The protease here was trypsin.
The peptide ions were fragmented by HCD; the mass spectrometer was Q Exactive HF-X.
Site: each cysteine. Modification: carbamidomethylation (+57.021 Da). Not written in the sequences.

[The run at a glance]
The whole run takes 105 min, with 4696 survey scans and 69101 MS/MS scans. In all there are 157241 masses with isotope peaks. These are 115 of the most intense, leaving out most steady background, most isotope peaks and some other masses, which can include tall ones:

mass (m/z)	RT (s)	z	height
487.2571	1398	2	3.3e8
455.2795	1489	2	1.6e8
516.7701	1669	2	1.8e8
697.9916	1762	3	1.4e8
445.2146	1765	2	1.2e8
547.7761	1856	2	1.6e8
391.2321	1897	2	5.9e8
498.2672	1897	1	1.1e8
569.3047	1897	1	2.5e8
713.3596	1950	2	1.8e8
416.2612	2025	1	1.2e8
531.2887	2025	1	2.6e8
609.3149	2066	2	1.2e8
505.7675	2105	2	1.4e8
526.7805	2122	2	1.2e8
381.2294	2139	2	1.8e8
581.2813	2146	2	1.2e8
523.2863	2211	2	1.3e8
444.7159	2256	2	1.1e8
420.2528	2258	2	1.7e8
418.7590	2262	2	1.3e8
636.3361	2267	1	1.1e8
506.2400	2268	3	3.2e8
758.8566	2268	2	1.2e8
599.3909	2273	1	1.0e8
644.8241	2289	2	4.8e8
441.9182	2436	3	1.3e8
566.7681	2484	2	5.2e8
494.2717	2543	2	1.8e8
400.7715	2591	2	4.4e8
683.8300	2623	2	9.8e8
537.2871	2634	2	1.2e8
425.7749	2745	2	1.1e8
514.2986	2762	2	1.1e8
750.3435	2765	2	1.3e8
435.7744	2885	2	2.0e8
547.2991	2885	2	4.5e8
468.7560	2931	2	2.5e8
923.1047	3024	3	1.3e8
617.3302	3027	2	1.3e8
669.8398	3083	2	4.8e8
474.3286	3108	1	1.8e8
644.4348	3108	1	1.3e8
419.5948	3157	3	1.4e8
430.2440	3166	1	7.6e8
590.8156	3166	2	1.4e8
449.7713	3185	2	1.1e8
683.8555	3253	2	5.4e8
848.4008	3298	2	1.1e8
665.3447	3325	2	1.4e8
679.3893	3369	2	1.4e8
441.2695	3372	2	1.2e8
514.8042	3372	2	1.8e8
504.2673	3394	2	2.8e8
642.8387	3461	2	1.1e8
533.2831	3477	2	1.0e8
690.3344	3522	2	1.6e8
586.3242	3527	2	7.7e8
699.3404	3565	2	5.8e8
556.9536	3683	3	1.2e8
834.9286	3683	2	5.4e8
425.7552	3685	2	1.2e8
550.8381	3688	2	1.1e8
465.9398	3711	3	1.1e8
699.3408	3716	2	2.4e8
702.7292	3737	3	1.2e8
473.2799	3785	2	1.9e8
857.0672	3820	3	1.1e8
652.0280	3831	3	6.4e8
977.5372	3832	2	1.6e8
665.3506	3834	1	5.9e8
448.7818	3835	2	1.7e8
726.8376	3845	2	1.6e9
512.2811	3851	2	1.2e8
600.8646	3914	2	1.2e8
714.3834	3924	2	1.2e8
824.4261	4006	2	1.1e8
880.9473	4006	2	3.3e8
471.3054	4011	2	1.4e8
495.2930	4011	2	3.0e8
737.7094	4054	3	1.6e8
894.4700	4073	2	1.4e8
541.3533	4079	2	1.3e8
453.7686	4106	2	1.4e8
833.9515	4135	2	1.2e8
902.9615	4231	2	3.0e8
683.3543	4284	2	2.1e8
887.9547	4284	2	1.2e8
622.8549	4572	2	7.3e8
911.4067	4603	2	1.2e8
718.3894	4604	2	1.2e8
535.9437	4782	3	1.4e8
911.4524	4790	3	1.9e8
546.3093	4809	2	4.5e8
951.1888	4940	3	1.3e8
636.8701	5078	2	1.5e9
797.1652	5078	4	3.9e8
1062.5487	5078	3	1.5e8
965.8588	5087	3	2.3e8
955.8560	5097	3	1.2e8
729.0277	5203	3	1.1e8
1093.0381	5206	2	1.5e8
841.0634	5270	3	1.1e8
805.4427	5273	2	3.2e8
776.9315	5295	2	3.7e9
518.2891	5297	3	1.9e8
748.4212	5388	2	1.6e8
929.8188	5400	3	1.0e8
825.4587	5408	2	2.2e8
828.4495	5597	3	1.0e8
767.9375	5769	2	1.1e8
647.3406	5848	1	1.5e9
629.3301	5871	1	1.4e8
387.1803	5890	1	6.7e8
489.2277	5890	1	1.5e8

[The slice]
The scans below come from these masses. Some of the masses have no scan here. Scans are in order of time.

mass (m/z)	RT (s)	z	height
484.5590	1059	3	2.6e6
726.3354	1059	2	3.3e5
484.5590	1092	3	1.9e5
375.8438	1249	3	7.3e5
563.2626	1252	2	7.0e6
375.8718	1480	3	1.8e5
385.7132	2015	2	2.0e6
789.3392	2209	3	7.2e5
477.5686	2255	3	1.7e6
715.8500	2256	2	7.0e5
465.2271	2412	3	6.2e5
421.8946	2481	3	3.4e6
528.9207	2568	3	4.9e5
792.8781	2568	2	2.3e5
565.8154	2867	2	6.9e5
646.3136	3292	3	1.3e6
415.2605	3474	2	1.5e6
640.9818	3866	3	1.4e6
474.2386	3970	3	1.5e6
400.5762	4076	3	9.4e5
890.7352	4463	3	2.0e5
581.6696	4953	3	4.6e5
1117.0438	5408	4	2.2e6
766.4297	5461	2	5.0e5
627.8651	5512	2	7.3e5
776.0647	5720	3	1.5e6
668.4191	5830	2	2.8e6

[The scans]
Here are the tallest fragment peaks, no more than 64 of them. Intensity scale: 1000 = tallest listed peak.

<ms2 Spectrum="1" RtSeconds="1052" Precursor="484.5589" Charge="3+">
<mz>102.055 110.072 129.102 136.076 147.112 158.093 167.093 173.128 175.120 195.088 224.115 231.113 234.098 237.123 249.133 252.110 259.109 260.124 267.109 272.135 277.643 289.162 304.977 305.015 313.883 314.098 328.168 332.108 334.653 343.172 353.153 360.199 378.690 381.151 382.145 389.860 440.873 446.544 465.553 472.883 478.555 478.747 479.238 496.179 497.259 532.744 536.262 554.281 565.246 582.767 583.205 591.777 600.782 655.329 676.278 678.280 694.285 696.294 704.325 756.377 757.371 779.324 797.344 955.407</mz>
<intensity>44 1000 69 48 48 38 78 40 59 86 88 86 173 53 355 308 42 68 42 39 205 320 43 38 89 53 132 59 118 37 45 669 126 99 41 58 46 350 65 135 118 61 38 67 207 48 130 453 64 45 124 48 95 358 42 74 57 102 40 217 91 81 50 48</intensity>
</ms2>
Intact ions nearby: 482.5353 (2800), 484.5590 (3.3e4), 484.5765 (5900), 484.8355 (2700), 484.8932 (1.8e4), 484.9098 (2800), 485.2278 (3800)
Peptide call: GGHEDSLTTGHAGGR (confident)
Annotated peaks:
175.120 → y1 +R
289.162 → y3 +GG
360.199 → y4 +A
497.259 → y5 +H
249.133 → y5++
554.281 → y6 +G
277.643 → y6++
655.329 → y7 +T
328.168 → y7++
756.377 → y8 +T
378.690 → y8++
478.747 → y10++ +SL
536.262 → y11++ +D
600.782 → y12++ +E
446.544 → y13+++ +H
465.553 → y14+++ +G
252.110 → b3 +GGH
381.151 → b4 +E
496.179 → b5 +D
583.205 → b6 +S
696.294 → b7 +L
797.344 → b8 +T
955.407 → b10 +TG
158.093 → y1-NH3
272.135 → y3-NH3
343.172 → y4-NH3
591.777 → y12-H2O++
234.098 → b3-H2O
678.280 → b7-H2O
779.324 → b8-H2O
224.115 → a3
478.555 → precursor-H2O+++
167.093 → internal GH-CO
195.088 → internal GH
260.124 → internal TTG
267.109 → internal HE
314.098 → internal EDS-H2O
332.108 → internal EDS
102.055 → imm(E)
110.072 → imm(H)

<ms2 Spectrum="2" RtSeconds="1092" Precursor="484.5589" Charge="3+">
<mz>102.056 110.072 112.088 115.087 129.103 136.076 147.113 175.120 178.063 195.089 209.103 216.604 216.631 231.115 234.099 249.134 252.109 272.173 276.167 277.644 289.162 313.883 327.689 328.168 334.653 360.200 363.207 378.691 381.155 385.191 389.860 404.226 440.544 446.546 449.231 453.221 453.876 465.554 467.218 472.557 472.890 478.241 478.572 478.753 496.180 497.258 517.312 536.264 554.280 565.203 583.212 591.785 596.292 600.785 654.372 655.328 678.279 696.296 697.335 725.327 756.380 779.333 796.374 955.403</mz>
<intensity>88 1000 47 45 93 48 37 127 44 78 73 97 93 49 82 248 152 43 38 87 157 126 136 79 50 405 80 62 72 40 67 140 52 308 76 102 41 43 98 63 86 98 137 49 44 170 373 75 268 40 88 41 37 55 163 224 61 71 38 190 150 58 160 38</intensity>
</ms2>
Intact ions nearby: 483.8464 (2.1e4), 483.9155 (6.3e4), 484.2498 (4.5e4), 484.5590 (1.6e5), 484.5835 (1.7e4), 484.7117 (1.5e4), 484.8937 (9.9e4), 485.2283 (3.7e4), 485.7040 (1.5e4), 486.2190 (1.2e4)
Same precursor as scan 1. The peaks in common include that scan's y7++, y8, y8++, y10++, y11++, y12++, y13+++ and y14+++.
Peptide call: GGHEDSLTTGHAGGR (confident)
Annotated peaks:
175.120 → y1 +R
289.162 → y3 +GG
360.200 → y4 +A
497.258 → y5 +H
249.134 → y5++
554.280 → y6 +G
277.644 → y6++
655.328 → y7 +T
328.168 → y7++
756.380 → y8 +T
378.691 → y8++
478.753 → y10++ +SL
536.264 → y11++ +D
600.785 → y12++ +E
446.546 → y13+++ +H
465.554 → y14+++ +G
252.109 → b3 +GGH
381.155 → b4 +E
496.180 → b5 +D
583.212 → b6 +S
696.296 → b7 +L
591.785 → y12-H2O++
234.099 → b3-H2O
565.203 → b6-H2O
678.279 → b7-H2O
779.333 → b8-H2O
195.089 → internal GH
209.103 → internal HA
102.056 → imm(E)
110.072 → imm(H)
112.088 → imm(R-NH3)
Likely also present: NNRPNEAHLQTR [z=3] - y2 276.167, y3 404.226, y4 517.312, b5 596.292, y5 654.372, b7 796.374

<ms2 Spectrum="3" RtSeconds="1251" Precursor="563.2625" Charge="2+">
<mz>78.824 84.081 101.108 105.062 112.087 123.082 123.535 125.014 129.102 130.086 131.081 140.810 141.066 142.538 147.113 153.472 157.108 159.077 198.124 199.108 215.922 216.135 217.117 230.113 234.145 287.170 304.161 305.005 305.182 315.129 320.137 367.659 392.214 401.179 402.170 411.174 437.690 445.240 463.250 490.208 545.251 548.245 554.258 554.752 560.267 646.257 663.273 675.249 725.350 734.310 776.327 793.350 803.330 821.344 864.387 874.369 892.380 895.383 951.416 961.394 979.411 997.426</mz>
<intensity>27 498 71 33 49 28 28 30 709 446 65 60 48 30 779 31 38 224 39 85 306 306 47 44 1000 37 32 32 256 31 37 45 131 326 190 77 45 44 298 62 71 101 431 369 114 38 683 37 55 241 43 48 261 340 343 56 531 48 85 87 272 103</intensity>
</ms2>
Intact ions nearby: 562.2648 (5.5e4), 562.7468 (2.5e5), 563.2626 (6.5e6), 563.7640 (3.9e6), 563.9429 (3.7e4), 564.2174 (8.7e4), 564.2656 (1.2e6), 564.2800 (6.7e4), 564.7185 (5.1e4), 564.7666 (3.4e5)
Peptide call: REDFDASASK (confident)
Annotated peaks:
147.113 → y1 +K
234.145 → y2 +S
305.182 → y3 +A
392.214 → y4 +S
463.250 → y5 +A
725.350 → y7 +FD
401.179 → b3 +RED
548.245 → b4 +F
663.273 → b5 +D
734.310 → b6 +A
367.659 → b6++
821.344 → b7 +S
411.174 → b7++
892.380 → b8 +A
979.411 → b9 +S
490.208 → b9++
129.102 → y1-H2O
130.086 → y1-NH3
216.135 → y2-H2O
217.117 → y2-NH3
287.170 → y3-H2O
445.240 → y5-H2O
560.267 → y6-H2O
803.330 → b7-H2O
402.170 → b7-H2O++
874.369 → b8-H2O
437.690 → b8-H2O++
961.394 → b9-H2O
793.350 → a7
864.387 → a8
951.416 → a9
554.258 → precursor-H2O++
554.752 → precursor-NH3++
131.081 → internal AS-CO
141.066 → internal AS-H2O
159.077 → internal AS
230.113 → internal ASA
84.081 → imm(K-NH3)
101.108 → imm(K)
112.087 → imm(R-NH3)

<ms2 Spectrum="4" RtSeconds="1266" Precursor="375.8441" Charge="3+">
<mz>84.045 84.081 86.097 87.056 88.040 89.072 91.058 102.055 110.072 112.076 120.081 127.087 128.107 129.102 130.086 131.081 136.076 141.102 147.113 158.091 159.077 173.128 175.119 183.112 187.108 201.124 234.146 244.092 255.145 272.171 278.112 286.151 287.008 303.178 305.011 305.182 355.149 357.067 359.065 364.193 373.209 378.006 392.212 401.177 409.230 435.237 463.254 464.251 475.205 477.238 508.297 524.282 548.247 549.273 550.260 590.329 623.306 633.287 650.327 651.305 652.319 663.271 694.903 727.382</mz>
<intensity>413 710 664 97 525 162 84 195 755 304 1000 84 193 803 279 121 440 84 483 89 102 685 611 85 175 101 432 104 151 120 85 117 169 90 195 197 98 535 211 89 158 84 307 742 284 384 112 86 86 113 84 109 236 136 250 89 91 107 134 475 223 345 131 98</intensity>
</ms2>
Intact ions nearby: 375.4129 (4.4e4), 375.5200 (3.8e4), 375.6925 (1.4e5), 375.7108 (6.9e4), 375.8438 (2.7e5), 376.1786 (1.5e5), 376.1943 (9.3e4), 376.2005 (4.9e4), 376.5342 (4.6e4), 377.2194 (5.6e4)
Same neutral mass as scan 3, at another charge and at about the same time. Recurring here: that scan's b3, b4, b5, y1, y2, y3, y4 and y5.
Peptide call: REDFDASASK (confident)
Annotated peaks:
147.113 → y1 +K
234.146 → y2 +S
305.182 → y3 +A
392.212 → y4 +S
463.254 → y5 +A
286.151 → b2 +RE
401.177 → b3 +D
548.247 → b4 +F
663.271 → b5 +D
129.102 → y1-H2O
130.086 → y1-NH3
84.045 → imm(E-H2O)
84.081 → imm(K-NH3)
88.040 → imm(D)
102.055 → imm(E)
120.081 → imm(F)

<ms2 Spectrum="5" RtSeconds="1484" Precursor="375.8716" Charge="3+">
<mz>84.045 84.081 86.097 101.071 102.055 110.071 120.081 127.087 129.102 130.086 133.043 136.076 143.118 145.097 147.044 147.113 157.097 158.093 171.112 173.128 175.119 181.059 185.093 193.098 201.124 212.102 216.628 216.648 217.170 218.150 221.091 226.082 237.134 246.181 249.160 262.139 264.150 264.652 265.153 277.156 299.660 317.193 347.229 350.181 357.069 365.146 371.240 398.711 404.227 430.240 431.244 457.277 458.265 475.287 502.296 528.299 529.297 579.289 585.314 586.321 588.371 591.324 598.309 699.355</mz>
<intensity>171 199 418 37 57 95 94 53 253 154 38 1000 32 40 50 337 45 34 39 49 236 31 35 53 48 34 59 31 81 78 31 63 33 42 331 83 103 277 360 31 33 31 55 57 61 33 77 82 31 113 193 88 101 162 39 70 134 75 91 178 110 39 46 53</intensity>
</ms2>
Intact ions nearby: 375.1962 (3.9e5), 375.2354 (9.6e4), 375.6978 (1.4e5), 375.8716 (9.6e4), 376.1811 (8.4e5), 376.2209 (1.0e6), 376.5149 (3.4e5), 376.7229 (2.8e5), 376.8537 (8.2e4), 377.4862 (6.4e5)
Peptide call: unidentified

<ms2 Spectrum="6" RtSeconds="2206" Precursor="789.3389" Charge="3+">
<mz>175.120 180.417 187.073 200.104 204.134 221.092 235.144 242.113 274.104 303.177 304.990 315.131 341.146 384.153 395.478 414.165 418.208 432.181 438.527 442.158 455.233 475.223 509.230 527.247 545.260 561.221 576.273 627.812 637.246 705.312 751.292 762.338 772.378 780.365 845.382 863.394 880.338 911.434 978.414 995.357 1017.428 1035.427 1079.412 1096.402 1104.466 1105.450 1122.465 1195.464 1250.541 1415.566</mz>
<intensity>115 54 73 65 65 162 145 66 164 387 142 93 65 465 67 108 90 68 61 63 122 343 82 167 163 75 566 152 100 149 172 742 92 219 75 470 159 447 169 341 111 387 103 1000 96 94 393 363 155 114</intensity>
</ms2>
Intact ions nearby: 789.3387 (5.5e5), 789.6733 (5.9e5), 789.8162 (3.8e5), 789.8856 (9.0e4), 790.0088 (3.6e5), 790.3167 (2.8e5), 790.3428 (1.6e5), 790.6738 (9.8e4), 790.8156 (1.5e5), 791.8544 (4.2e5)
Peptide call: no peptide assigned

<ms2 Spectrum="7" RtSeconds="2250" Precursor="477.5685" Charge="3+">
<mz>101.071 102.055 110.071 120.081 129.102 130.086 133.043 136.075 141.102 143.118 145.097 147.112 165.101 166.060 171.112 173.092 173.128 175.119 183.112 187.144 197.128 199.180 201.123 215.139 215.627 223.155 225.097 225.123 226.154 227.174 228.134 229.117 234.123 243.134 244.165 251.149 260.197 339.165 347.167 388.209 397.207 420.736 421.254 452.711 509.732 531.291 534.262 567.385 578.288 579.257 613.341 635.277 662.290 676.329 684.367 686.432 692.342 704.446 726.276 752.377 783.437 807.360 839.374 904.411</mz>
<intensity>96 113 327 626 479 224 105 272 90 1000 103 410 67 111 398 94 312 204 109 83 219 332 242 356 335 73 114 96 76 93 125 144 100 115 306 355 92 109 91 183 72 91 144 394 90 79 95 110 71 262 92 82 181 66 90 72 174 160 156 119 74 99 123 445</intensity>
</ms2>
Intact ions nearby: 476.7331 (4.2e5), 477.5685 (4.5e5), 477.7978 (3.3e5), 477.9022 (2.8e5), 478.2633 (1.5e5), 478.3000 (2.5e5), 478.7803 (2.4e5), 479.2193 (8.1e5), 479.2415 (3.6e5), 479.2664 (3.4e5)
Peptide call: AVELNPDSAHSYK (confident)
Annotated peaks:
147.112 → y1 +K
397.207 → y3 +SY
534.262 → y4 +H
807.360 → y7 +DSA
904.411 → y8 +P
452.711 → y8++
509.732 → y9++ +N
171.112 → b2 +AV
129.102 → y1-H2O
130.086 → y1-NH3
143.118 → a2
102.055 → imm(E)
110.071 → imm(H)
136.075 → imm(Y)

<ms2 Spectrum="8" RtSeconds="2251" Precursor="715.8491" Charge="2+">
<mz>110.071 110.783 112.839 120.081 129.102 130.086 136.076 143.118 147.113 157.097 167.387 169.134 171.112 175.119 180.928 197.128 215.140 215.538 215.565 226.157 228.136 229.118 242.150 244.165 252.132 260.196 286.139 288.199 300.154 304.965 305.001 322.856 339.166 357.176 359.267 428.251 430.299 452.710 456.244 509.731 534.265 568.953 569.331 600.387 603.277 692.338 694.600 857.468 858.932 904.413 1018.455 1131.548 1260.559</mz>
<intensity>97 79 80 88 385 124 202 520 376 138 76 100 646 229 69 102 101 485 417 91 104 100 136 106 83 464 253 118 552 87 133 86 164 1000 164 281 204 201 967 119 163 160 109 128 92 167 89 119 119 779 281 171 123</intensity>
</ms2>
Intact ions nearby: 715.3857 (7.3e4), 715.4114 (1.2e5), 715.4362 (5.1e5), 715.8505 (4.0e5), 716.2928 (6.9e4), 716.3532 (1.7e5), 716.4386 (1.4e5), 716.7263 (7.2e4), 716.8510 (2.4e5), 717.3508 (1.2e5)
The same neutral mass as scan 7, in a different charge state and at about the same time. Recurring here: scan 7's b2, y1, y4, y8, y8++ and y9++.
Peptide call: AVELNPDSAHSYK (confident)
Annotated peaks:
147.113 → y1 +K
534.265 → y4 +HSY
692.338 → y6 +SA
904.413 → y8 +PD
452.710 → y8++
1018.455 → y9 +N
509.731 → y9++
1131.548 → y10 +L
171.112 → b2 +AV
300.154 → b3 +E
129.102 → y1-H2O
130.086 → y1-NH3
143.118 → a2
339.166 → internal ELN-H2O
357.176 → internal ELN
456.244 → internal VELN
110.071 → imm(H)
136.076 → imm(Y)

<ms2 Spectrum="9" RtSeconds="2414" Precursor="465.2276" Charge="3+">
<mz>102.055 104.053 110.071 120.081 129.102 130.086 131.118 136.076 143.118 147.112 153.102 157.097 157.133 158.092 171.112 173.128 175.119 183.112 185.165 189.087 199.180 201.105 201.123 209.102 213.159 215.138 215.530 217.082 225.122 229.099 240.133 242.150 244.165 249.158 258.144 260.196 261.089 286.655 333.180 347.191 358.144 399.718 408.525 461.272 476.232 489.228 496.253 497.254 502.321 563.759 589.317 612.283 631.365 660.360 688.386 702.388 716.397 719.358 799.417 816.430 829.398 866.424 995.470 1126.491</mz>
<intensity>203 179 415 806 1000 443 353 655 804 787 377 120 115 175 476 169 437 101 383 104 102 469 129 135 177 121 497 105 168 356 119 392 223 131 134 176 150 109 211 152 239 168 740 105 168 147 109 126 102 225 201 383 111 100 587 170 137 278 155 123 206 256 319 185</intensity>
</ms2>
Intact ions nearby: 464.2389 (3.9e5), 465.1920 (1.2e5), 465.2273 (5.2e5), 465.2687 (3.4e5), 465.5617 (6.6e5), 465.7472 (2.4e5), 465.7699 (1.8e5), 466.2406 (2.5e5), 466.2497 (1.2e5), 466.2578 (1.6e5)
Peptide call: VAPMEFEEKGEK (confident)
Annotated peaks:
147.112 → y1 +K
333.180 → y3 +GE
461.272 → y4 +K
719.358 → y6 +EE
866.424 → y7 +F
995.470 → y8 +E
1126.491 → y9 +M
563.759 → y9++
612.283 → y10++ +P
408.525 → y10+++
171.112 → b2 +VA
129.102 → y1-H2O
130.086 → y1-NH3
258.144 → y2-H2O
286.655 → y5-H2O++
489.228 → y8-H2O++
153.102 → b2-H2O
143.118 → a2
358.144 → internal PME
102.055 → imm(E)
104.053 → imm(M)
120.081 → imm(F)

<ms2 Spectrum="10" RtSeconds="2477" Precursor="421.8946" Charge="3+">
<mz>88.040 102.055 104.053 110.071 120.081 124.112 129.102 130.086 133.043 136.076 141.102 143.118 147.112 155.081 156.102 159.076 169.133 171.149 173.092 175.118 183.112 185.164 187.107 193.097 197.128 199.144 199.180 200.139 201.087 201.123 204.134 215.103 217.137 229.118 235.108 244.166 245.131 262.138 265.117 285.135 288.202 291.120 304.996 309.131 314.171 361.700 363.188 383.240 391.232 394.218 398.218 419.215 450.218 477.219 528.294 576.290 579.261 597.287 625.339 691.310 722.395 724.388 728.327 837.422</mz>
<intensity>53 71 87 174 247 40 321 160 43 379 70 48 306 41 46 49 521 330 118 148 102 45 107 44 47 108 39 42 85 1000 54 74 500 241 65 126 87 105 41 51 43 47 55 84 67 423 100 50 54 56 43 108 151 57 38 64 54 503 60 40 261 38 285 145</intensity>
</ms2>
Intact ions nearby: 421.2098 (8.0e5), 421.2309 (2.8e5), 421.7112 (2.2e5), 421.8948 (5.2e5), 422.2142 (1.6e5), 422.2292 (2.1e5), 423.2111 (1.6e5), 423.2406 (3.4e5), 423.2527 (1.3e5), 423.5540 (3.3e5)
Peptide call: DLVVDPNQHVK (confident)
Annotated peaks:
147.112 → y1 +K
383.240 → y3 +HV
625.339 → y5 +NQ
722.395 → y6 +P
361.700 → y6++
837.422 → y7 +D
419.215 → y7++
229.118 → b2 +DL
129.102 → y1-H2O
130.086 → y1-NH3
88.040 → a1
201.123 → a2
314.171 → internal VVD
477.219 → internal PNQH
576.290 → internal PNQHV
110.071 → imm(H)

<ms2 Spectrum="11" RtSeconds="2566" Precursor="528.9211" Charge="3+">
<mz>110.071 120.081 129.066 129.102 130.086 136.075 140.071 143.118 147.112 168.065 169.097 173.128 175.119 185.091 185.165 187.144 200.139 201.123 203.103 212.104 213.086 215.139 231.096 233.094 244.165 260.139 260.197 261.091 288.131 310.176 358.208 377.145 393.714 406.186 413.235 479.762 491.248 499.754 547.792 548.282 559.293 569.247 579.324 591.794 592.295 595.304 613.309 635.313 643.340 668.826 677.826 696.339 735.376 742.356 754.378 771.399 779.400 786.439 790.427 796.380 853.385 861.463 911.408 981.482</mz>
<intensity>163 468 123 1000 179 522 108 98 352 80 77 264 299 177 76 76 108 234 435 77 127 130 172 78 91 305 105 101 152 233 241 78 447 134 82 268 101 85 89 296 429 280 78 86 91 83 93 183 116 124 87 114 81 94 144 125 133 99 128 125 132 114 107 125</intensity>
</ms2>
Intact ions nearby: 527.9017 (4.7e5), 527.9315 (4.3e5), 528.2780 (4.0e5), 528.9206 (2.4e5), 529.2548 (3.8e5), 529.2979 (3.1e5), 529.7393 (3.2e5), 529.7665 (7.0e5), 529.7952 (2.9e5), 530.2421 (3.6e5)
Peptide call: TEEMLKEEGVEYK (confident)
Annotated peaks:
147.112 → y1 +K
310.176 → y2 +Y
595.304 → y5 +GVE
853.385 → y7 +EE
981.482 → y8 +K
491.248 → y8++
547.792 → y9++ +L
613.309 → y10++ +M
677.826 → y11++ +E
742.356 → y12++ +E
231.096 → b2 +TE
129.102 → y1-H2O
130.086 → y1-NH3
668.826 → y11-H2O++
213.086 → b2-H2O
203.103 → a2
136.075 → imm(Y)

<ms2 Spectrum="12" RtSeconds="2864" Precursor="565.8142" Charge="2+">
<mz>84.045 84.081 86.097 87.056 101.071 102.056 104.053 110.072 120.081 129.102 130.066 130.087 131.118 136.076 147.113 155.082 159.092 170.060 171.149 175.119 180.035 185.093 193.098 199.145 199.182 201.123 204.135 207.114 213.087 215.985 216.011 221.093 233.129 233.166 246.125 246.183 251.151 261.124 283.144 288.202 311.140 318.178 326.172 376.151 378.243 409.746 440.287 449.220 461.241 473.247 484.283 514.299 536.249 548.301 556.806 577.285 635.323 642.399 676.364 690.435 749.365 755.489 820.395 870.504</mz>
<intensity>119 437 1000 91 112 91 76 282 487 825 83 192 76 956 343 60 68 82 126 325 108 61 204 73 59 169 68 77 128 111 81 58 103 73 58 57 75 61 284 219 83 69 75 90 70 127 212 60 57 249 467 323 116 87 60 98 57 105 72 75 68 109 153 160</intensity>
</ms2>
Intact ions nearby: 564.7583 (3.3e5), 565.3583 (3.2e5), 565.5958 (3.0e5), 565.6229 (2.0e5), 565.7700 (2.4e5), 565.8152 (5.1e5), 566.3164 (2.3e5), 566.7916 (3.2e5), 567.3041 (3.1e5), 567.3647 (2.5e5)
Peptide call: YPDVK(+14.02)PEIR (leaning) / YPD(+14.02)VKPEIR (doubtful)
Same sequence; the site is what is uncertain.
Annotated peaks (best match):
175.119 → y1 +R
288.202 → y2 +I
514.299 → y4 +PE
378.243 → y6++ +VK(+14.02)
870.504 → y7 +D
484.283 → y8++ +P
261.124 → b2 +YP
376.151 → b3 +D
233.129 → a2
556.806 → precursor-H2O++
84.045 → imm(E-H2O)
86.097 → imm(L/I)
102.056 → imm(E)
136.076 → imm(Y)

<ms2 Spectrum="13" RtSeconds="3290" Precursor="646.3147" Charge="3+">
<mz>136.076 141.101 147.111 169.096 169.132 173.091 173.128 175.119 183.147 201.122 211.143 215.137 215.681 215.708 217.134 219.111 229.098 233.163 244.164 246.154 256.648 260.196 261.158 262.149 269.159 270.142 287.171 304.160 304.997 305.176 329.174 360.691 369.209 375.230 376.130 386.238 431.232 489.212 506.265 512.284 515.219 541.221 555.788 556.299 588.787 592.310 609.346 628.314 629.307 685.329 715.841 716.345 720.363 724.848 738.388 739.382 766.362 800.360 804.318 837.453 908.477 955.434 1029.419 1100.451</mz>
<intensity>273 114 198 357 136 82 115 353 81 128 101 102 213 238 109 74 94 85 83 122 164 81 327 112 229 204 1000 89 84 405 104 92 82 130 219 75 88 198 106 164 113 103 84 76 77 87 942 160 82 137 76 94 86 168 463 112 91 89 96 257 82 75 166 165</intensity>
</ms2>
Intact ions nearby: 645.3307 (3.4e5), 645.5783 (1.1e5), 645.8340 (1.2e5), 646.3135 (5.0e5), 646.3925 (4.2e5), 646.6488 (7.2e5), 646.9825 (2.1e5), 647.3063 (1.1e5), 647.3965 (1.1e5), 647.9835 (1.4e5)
Peptide call: IPMM(+15.99)PVDNDAVEPHISR (tentative) / IPM(+15.99)MPVDNDAVEPHISR (tentative)
Same sequence; the site is what is uncertain.
Annotated peaks (best match):
175.119 → y1 +R
262.149 → y2 +S
375.230 → y3 +I
512.284 → y4 +H
256.648 → y4++
609.346 → y5 +P
305.176 → y5++
738.388 → y6 +E
837.453 → y7 +V
908.477 → y8 +A
724.848 → y13++
211.143 → b2 +IP
489.212 → b4 +MM(+15.99)
685.329 → b6 +PV
800.360 → b7 +D
1029.419 → b9 +ND
1100.451 → b10 +A
592.310 → y5-NH3
720.363 → y6-H2O
360.691 → y6-H2O++
715.841 → y13-H2O++
716.345 → y13-NH3++
183.147 → a2
376.130 → internal PMM(+15.99)
541.221 → internal PVDND

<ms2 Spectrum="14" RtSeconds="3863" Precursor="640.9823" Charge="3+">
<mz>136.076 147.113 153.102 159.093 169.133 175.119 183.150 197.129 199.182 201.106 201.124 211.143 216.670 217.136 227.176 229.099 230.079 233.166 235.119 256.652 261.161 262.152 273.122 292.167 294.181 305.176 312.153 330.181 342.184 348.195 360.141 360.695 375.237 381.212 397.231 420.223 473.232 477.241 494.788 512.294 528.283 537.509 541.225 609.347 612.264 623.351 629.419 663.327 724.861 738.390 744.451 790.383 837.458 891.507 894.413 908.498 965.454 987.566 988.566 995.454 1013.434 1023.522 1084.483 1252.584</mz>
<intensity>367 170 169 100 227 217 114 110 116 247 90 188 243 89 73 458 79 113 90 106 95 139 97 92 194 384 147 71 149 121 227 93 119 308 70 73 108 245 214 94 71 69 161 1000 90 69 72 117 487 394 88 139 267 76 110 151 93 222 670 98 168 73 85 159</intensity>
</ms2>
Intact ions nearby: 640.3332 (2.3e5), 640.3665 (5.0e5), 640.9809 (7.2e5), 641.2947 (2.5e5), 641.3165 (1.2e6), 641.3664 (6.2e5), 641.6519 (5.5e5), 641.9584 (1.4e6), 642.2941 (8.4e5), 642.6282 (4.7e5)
Peptide call: IPMMPVDNDAVEPHISR (confident)
Annotated peaks:
175.119 → y1 +R
262.152 → y2 +S
375.237 → y3 +I
512.294 → y4 +H
256.652 → y4++
609.347 → y5 +P
305.176 → y5++
738.390 → y6 +E
837.458 → y7 +V
908.498 → y8 +A
1023.522 → y9 +D
1252.584 → y11 +DN
724.861 → y13++ +PV
790.383 → y14++ +M
211.143 → b2 +IP
342.184 → b3 +M
473.232 → b4 +M
1013.434 → b9
1084.483 → b10 +A
360.695 → y6-H2O++
183.150 → a2
169.133 → internal PV-CO
197.129 → internal PV
201.106 → internal PM-CO
201.124 → internal IS
229.099 → internal PM
230.079 → internal DN
235.119 → internal PH
360.141 → internal PMM
541.225 → internal PVDND
612.264 → internal PVDNDA

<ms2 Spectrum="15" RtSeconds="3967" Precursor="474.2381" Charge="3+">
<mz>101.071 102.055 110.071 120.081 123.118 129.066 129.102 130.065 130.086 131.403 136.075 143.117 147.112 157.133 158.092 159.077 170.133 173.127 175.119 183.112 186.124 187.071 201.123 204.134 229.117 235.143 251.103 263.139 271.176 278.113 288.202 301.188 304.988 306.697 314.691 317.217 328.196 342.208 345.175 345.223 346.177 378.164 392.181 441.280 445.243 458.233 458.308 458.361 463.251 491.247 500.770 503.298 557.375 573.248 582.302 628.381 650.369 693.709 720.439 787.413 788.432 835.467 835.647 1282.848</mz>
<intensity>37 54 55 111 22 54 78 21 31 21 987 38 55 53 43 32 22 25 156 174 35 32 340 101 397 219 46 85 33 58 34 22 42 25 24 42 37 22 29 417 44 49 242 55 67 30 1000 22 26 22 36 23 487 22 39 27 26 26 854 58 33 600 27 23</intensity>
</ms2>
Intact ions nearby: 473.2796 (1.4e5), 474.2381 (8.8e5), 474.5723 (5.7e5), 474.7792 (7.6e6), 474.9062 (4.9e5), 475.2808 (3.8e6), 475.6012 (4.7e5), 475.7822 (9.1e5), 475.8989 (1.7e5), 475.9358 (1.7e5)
Peptide call: AGEYNVHFWLGK (confident)
Annotated peaks:
147.112 → y1 +K
204.134 → y2 +G
317.217 → y3 +L
503.298 → y4 +W
650.369 → y5 +F
500.770 → y8++ +NVH
582.302 → y9++ +Y
129.066 → b2 +AG
129.102 → y1-H2O
130.086 → y1-NH3
186.124 → y2-H2O
101.071 → a2
102.055 → imm(E)
110.071 → imm(H)
120.081 → imm(F)
136.075 → imm(Y)

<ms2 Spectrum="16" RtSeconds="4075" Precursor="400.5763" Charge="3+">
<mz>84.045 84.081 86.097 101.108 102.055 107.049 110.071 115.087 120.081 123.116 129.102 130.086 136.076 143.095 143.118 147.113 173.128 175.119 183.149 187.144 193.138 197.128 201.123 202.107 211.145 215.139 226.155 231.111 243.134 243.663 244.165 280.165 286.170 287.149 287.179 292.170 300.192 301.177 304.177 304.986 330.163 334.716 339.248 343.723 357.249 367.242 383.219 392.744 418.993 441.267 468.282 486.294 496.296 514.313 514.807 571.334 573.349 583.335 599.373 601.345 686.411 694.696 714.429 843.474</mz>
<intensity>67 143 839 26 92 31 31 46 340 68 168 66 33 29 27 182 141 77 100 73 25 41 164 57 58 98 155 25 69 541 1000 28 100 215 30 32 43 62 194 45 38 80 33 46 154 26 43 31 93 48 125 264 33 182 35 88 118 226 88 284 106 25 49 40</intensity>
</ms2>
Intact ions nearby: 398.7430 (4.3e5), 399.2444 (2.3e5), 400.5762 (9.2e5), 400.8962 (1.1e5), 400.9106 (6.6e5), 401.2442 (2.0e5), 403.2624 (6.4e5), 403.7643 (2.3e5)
Peptide call: FRPLSLELPK (confident)
Annotated peaks:
147.113 → y1 +K
244.165 → y2 +P
357.249 → y3 +L
486.294 → y4 +E
599.373 → y5 +L
300.192 → y5++
686.411 → y6 +S
304.177 → b2 +FR
514.313 → b4 +PL
601.345 → b5 +S
301.177 → b5++
714.429 → b6 +L
843.474 → b7 +E
129.102 → y1-H2O
130.086 → y1-NH3
226.155 → y2-H2O
468.282 → y4-H2O
286.170 → b2-H2O
287.149 → b2-NH3
383.219 → b3-H2O
583.335 → b5-H2O
292.170 → b5-H2O++
573.349 → a5
173.128 → internal LS-CO
183.149 → internal PL-CO
201.123 → internal LS
211.145 → internal PL
215.139 → internal LE-CO
243.134 → internal LE
84.045 → imm(E-H2O)
84.081 → imm(K-NH3)
86.097 → imm(L/I)
101.108 → imm(K)
102.055 → imm(E)
120.081 → imm(F)

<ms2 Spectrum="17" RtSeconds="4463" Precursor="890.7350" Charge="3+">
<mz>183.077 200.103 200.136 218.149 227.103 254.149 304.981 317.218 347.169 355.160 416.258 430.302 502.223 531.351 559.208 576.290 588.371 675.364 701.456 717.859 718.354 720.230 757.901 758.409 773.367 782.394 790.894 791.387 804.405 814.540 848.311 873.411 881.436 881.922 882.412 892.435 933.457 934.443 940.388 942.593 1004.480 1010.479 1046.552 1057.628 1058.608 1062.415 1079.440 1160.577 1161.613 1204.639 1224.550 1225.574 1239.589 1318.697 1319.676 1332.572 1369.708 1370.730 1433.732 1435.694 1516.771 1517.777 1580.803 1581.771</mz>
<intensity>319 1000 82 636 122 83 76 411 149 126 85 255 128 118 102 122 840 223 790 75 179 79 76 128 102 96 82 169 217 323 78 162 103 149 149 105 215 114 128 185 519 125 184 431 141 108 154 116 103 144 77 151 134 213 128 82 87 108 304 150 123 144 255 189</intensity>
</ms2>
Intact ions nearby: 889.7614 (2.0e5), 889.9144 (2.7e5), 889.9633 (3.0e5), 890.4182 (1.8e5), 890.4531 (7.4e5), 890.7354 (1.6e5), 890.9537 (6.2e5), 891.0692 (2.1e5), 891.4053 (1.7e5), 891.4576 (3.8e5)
Peptide call: VATYDLQPEMSCDGVAEEVCAGIR (fairly confident)
Annotated peaks:
416.258 → y4
576.290 → y5 +C
675.364 → y6 +V
804.405 → y7 +E
933.457 → y8 +E
1004.480 → y9 +A
1160.577 → y11 +GV
940.388 → y17++
791.387 → b7
254.149 → b3-H2O

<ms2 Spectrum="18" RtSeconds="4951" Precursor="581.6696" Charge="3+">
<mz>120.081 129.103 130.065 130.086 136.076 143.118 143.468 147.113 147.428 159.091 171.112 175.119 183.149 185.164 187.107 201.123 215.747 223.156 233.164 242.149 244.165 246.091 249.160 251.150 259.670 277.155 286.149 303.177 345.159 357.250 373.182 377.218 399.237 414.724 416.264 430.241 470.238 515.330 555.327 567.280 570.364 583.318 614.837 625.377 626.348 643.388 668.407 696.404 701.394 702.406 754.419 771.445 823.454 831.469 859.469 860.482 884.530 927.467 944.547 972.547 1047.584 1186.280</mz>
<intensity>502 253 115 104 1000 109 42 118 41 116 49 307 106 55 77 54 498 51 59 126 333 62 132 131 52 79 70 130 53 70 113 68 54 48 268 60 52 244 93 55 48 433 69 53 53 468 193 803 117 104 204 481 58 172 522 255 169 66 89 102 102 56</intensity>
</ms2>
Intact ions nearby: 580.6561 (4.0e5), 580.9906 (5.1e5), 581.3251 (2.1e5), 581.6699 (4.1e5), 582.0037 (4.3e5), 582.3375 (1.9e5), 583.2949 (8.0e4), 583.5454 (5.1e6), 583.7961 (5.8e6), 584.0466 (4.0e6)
Peptide call: RSEPILYLQQVLQR (confident)
Annotated peaks:
175.119 → y1 +R
303.177 → y2 +Q
416.264 → y3 +L
515.330 → y4 +V
643.388 → y5 +Q
771.445 → y6 +Q
884.530 → y7 +L
1047.584 → y8 +Y
373.182 → b3 +RSE
470.238 → b4 +P
583.318 → b5 +I
696.404 → b6 +L
859.469 → b7 +Y
430.241 → b7++
972.547 → b8 +L
614.837 → b10++ +QQ
286.149 → y2-NH3
399.237 → y3-NH3
754.419 → y6-NH3
555.327 → a5
668.407 → a6
831.469 → a7
242.149 → internal LQ
249.160 → internal LY-CO
277.155 → internal LY
136.076 → imm(Y)

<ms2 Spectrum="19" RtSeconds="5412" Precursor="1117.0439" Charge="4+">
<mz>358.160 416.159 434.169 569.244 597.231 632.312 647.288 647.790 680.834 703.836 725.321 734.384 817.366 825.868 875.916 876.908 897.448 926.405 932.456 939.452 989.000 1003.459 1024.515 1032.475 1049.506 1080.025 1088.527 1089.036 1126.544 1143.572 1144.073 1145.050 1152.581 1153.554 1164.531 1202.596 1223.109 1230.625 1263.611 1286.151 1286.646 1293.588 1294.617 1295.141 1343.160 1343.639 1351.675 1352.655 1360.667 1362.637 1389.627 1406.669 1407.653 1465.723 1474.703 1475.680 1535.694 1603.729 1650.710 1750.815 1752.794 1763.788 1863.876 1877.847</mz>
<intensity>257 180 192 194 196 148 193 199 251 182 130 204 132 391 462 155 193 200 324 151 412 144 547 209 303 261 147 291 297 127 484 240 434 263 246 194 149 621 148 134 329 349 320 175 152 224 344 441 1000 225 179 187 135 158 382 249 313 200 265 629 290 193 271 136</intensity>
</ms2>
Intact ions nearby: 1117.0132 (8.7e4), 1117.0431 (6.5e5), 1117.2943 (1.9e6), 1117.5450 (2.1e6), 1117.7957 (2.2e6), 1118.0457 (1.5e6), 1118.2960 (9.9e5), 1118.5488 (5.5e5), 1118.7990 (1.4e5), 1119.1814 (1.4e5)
Peptide call: no peptide assigned

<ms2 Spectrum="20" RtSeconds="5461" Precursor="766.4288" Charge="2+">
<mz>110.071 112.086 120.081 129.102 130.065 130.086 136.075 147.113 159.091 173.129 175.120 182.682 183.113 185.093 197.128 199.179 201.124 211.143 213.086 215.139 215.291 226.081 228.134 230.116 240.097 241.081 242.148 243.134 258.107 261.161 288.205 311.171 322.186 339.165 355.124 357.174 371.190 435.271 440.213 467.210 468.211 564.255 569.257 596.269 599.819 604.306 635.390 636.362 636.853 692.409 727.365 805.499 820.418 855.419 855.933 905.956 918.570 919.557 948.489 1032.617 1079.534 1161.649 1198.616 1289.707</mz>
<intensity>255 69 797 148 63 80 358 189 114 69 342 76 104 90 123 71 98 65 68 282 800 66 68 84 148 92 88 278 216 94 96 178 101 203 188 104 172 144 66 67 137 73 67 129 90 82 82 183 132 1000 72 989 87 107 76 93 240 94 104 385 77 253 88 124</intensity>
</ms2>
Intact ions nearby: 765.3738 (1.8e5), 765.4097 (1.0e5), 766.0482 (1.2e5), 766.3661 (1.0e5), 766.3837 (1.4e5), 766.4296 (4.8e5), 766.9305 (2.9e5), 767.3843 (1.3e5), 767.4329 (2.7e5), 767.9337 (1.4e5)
Peptide call: LEQENILGSIFLR (confident)
Annotated peaks:
175.120 → y1 +R
288.205 → y2 +L
435.271 → y3 +F
635.390 → y5 +SI
692.409 → y6 +G
805.499 → y7 +L
918.570 → y8 +I
1032.617 → y9 +N
1161.649 → y10 +E
1289.707 → y11 +Q
243.134 → b2 +LE
371.190 → b3 +Q
727.365 → b6 +ENI
636.362 → y11-H2O++
636.853 → y11-NH3++
596.269 → b5-H2O
215.139 → a2
173.129 → internal SI-CO
183.113 → internal SI-H2O
201.124 → internal SI
228.134 → internal NI
230.116 → internal EQ-CO
240.097 → internal EQ-H2O
258.107 → internal EQ
261.161 → internal IF
339.165 → internal ENI-H2O
357.174 → internal ENI
112.086 → imm(R-NH3)
120.081 → imm(F)

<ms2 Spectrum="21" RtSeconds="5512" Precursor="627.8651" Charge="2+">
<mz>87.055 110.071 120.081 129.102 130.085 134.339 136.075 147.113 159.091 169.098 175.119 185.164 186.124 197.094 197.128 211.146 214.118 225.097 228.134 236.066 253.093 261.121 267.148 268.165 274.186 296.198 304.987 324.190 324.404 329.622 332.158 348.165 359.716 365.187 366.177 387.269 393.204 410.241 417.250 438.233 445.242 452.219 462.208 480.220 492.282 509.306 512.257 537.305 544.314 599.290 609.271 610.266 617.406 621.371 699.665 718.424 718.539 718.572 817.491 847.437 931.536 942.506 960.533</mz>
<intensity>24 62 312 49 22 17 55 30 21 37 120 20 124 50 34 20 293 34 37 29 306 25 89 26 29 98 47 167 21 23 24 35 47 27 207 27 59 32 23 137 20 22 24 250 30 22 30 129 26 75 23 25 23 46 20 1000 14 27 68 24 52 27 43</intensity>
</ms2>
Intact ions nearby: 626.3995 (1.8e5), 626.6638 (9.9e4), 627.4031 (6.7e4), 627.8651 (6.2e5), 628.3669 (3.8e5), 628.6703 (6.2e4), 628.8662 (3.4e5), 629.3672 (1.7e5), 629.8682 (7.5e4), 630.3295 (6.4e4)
Peptide call: (-17.03)-QLVNVPSFIVR (confident)
Annotated peaks:
175.119 → y1 +R
274.186 → y2 +V
387.269 → y3 +I
621.371 → y5 +SF
718.424 → y6 +P
359.716 → y6++
817.491 → y7 +V
931.536 → y8 +N
324.190 → b3 +(-17.03)-QLV
438.233 → b4 +N
537.305 → b5 +V
197.128 → a2
296.198 → a3
410.241 → a4
509.306 → a5
186.124 → internal VN-CO
214.118 → internal VN
332.158 → internal PSF
445.242 → internal PSFI
544.314 → internal PSFIV
87.055 → imm(N)
120.081 → imm(F)

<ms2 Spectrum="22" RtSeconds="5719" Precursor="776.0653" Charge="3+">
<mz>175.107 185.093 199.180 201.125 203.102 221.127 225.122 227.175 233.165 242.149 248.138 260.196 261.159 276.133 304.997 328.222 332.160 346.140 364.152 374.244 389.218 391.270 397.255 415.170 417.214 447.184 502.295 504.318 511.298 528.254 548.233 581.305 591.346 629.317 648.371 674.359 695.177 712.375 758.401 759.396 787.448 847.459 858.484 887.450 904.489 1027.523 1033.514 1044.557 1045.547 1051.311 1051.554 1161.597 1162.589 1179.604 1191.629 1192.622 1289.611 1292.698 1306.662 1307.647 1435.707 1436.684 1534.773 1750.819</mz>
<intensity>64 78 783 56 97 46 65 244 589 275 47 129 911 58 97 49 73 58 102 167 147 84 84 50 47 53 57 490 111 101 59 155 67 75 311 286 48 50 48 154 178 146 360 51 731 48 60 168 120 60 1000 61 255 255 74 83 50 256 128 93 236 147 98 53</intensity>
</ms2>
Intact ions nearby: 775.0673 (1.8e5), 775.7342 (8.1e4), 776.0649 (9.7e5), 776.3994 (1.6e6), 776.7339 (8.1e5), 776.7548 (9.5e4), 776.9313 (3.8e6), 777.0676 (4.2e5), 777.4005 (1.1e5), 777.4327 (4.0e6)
Peptide call: LITTFDTVEDFWAIYNHIK (confident)
Annotated peaks:
260.196 → y2 +IK
397.255 → y3 +H
511.298 → y4 +N
674.359 → y5 +Y
787.448 → y6 +I
858.484 → y7 +A
1044.557 → y8 +W
1191.629 → y9 +F
1306.662 → y10 +D
1435.707 → y11 +E
1534.773 → y12 +V
1750.819 → y14 +DT
227.175 → b2 +LI
328.222 → b3 +T
1027.523 → y8-NH3
1289.611 → y10-NH3
199.180 → a2
346.140 → internal TFD-H2O
364.152 → internal TFD
415.170 → internal YNH
528.254 → internal IYNH
1192.622 → y9 M+1

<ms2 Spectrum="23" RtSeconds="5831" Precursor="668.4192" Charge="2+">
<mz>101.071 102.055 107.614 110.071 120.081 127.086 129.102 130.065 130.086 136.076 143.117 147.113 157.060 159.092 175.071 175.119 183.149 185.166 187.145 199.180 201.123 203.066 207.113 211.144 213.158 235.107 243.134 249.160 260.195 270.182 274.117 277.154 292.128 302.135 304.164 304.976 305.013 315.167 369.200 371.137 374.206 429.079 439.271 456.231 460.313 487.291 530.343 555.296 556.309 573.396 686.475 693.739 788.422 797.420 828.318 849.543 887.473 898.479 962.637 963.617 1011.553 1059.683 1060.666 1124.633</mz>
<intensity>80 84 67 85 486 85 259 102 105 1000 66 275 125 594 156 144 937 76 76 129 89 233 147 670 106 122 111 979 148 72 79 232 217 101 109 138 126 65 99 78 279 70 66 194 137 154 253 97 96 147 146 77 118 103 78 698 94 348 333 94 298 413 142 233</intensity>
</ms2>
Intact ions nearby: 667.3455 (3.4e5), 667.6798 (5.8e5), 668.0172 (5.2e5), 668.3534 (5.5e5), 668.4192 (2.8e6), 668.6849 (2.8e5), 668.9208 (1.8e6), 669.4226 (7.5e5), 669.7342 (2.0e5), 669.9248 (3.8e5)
Peptide call: YLPLYILSLLK (confident)
Annotated peaks:
147.113 → y1 +K
260.195 → y2 +L
460.313 → y4 +SL
573.396 → y5 +L
686.475 → y6 +I
849.543 → y7 +Y
1059.683 → y9 +PL
530.343 → y9++
277.154 → b2 +YL
374.206 → b3 +P
487.291 → b4 +L
129.102 → y1-H2O
130.086 → y1-NH3
249.160 → a2
136.076 → imm(Y)

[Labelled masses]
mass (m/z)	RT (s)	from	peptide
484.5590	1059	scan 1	GGHEDSLTTGHAGGR
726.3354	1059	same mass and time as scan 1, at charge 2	GGHEDSLTTGHAGGR
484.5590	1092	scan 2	GGHEDSLTTGHAGGR
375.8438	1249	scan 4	REDFDASASK
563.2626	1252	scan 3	REDFDASASK
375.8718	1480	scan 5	unlabelled
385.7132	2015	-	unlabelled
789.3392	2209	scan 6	unlabelled
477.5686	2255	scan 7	AVELNPDSAHSYK
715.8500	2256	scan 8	AVELNPDSAHSYK
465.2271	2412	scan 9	VAPMEFEEKGEK
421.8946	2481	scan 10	DLVVDPNQHVK
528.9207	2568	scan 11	TEEMLKEEGVEYK
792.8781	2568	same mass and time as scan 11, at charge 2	TEEMLKEEGVEYK
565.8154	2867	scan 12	YPDVK(+14.02)PEIR (uncertain)
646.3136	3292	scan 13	IPMM(+15.99)PVDNDAVEPHISR (site uncertain)
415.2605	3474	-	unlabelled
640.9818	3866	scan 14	IPMMPVDNDAVEPHISR
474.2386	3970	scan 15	AGEYNVHFWLGK
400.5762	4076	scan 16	FRPLSLELPK
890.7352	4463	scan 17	VATYDLQPEMSCDGVAEEVCAGIR
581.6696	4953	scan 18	RSEPILYLQQVLQR
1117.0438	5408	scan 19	unlabelled
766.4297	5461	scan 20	LEQENILGSIFLR
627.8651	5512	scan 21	(-17.03)-QLVNVPSFIVR
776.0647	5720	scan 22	LITTFDTVEDFWAIYNHIK
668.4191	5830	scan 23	YLPLYILSLLK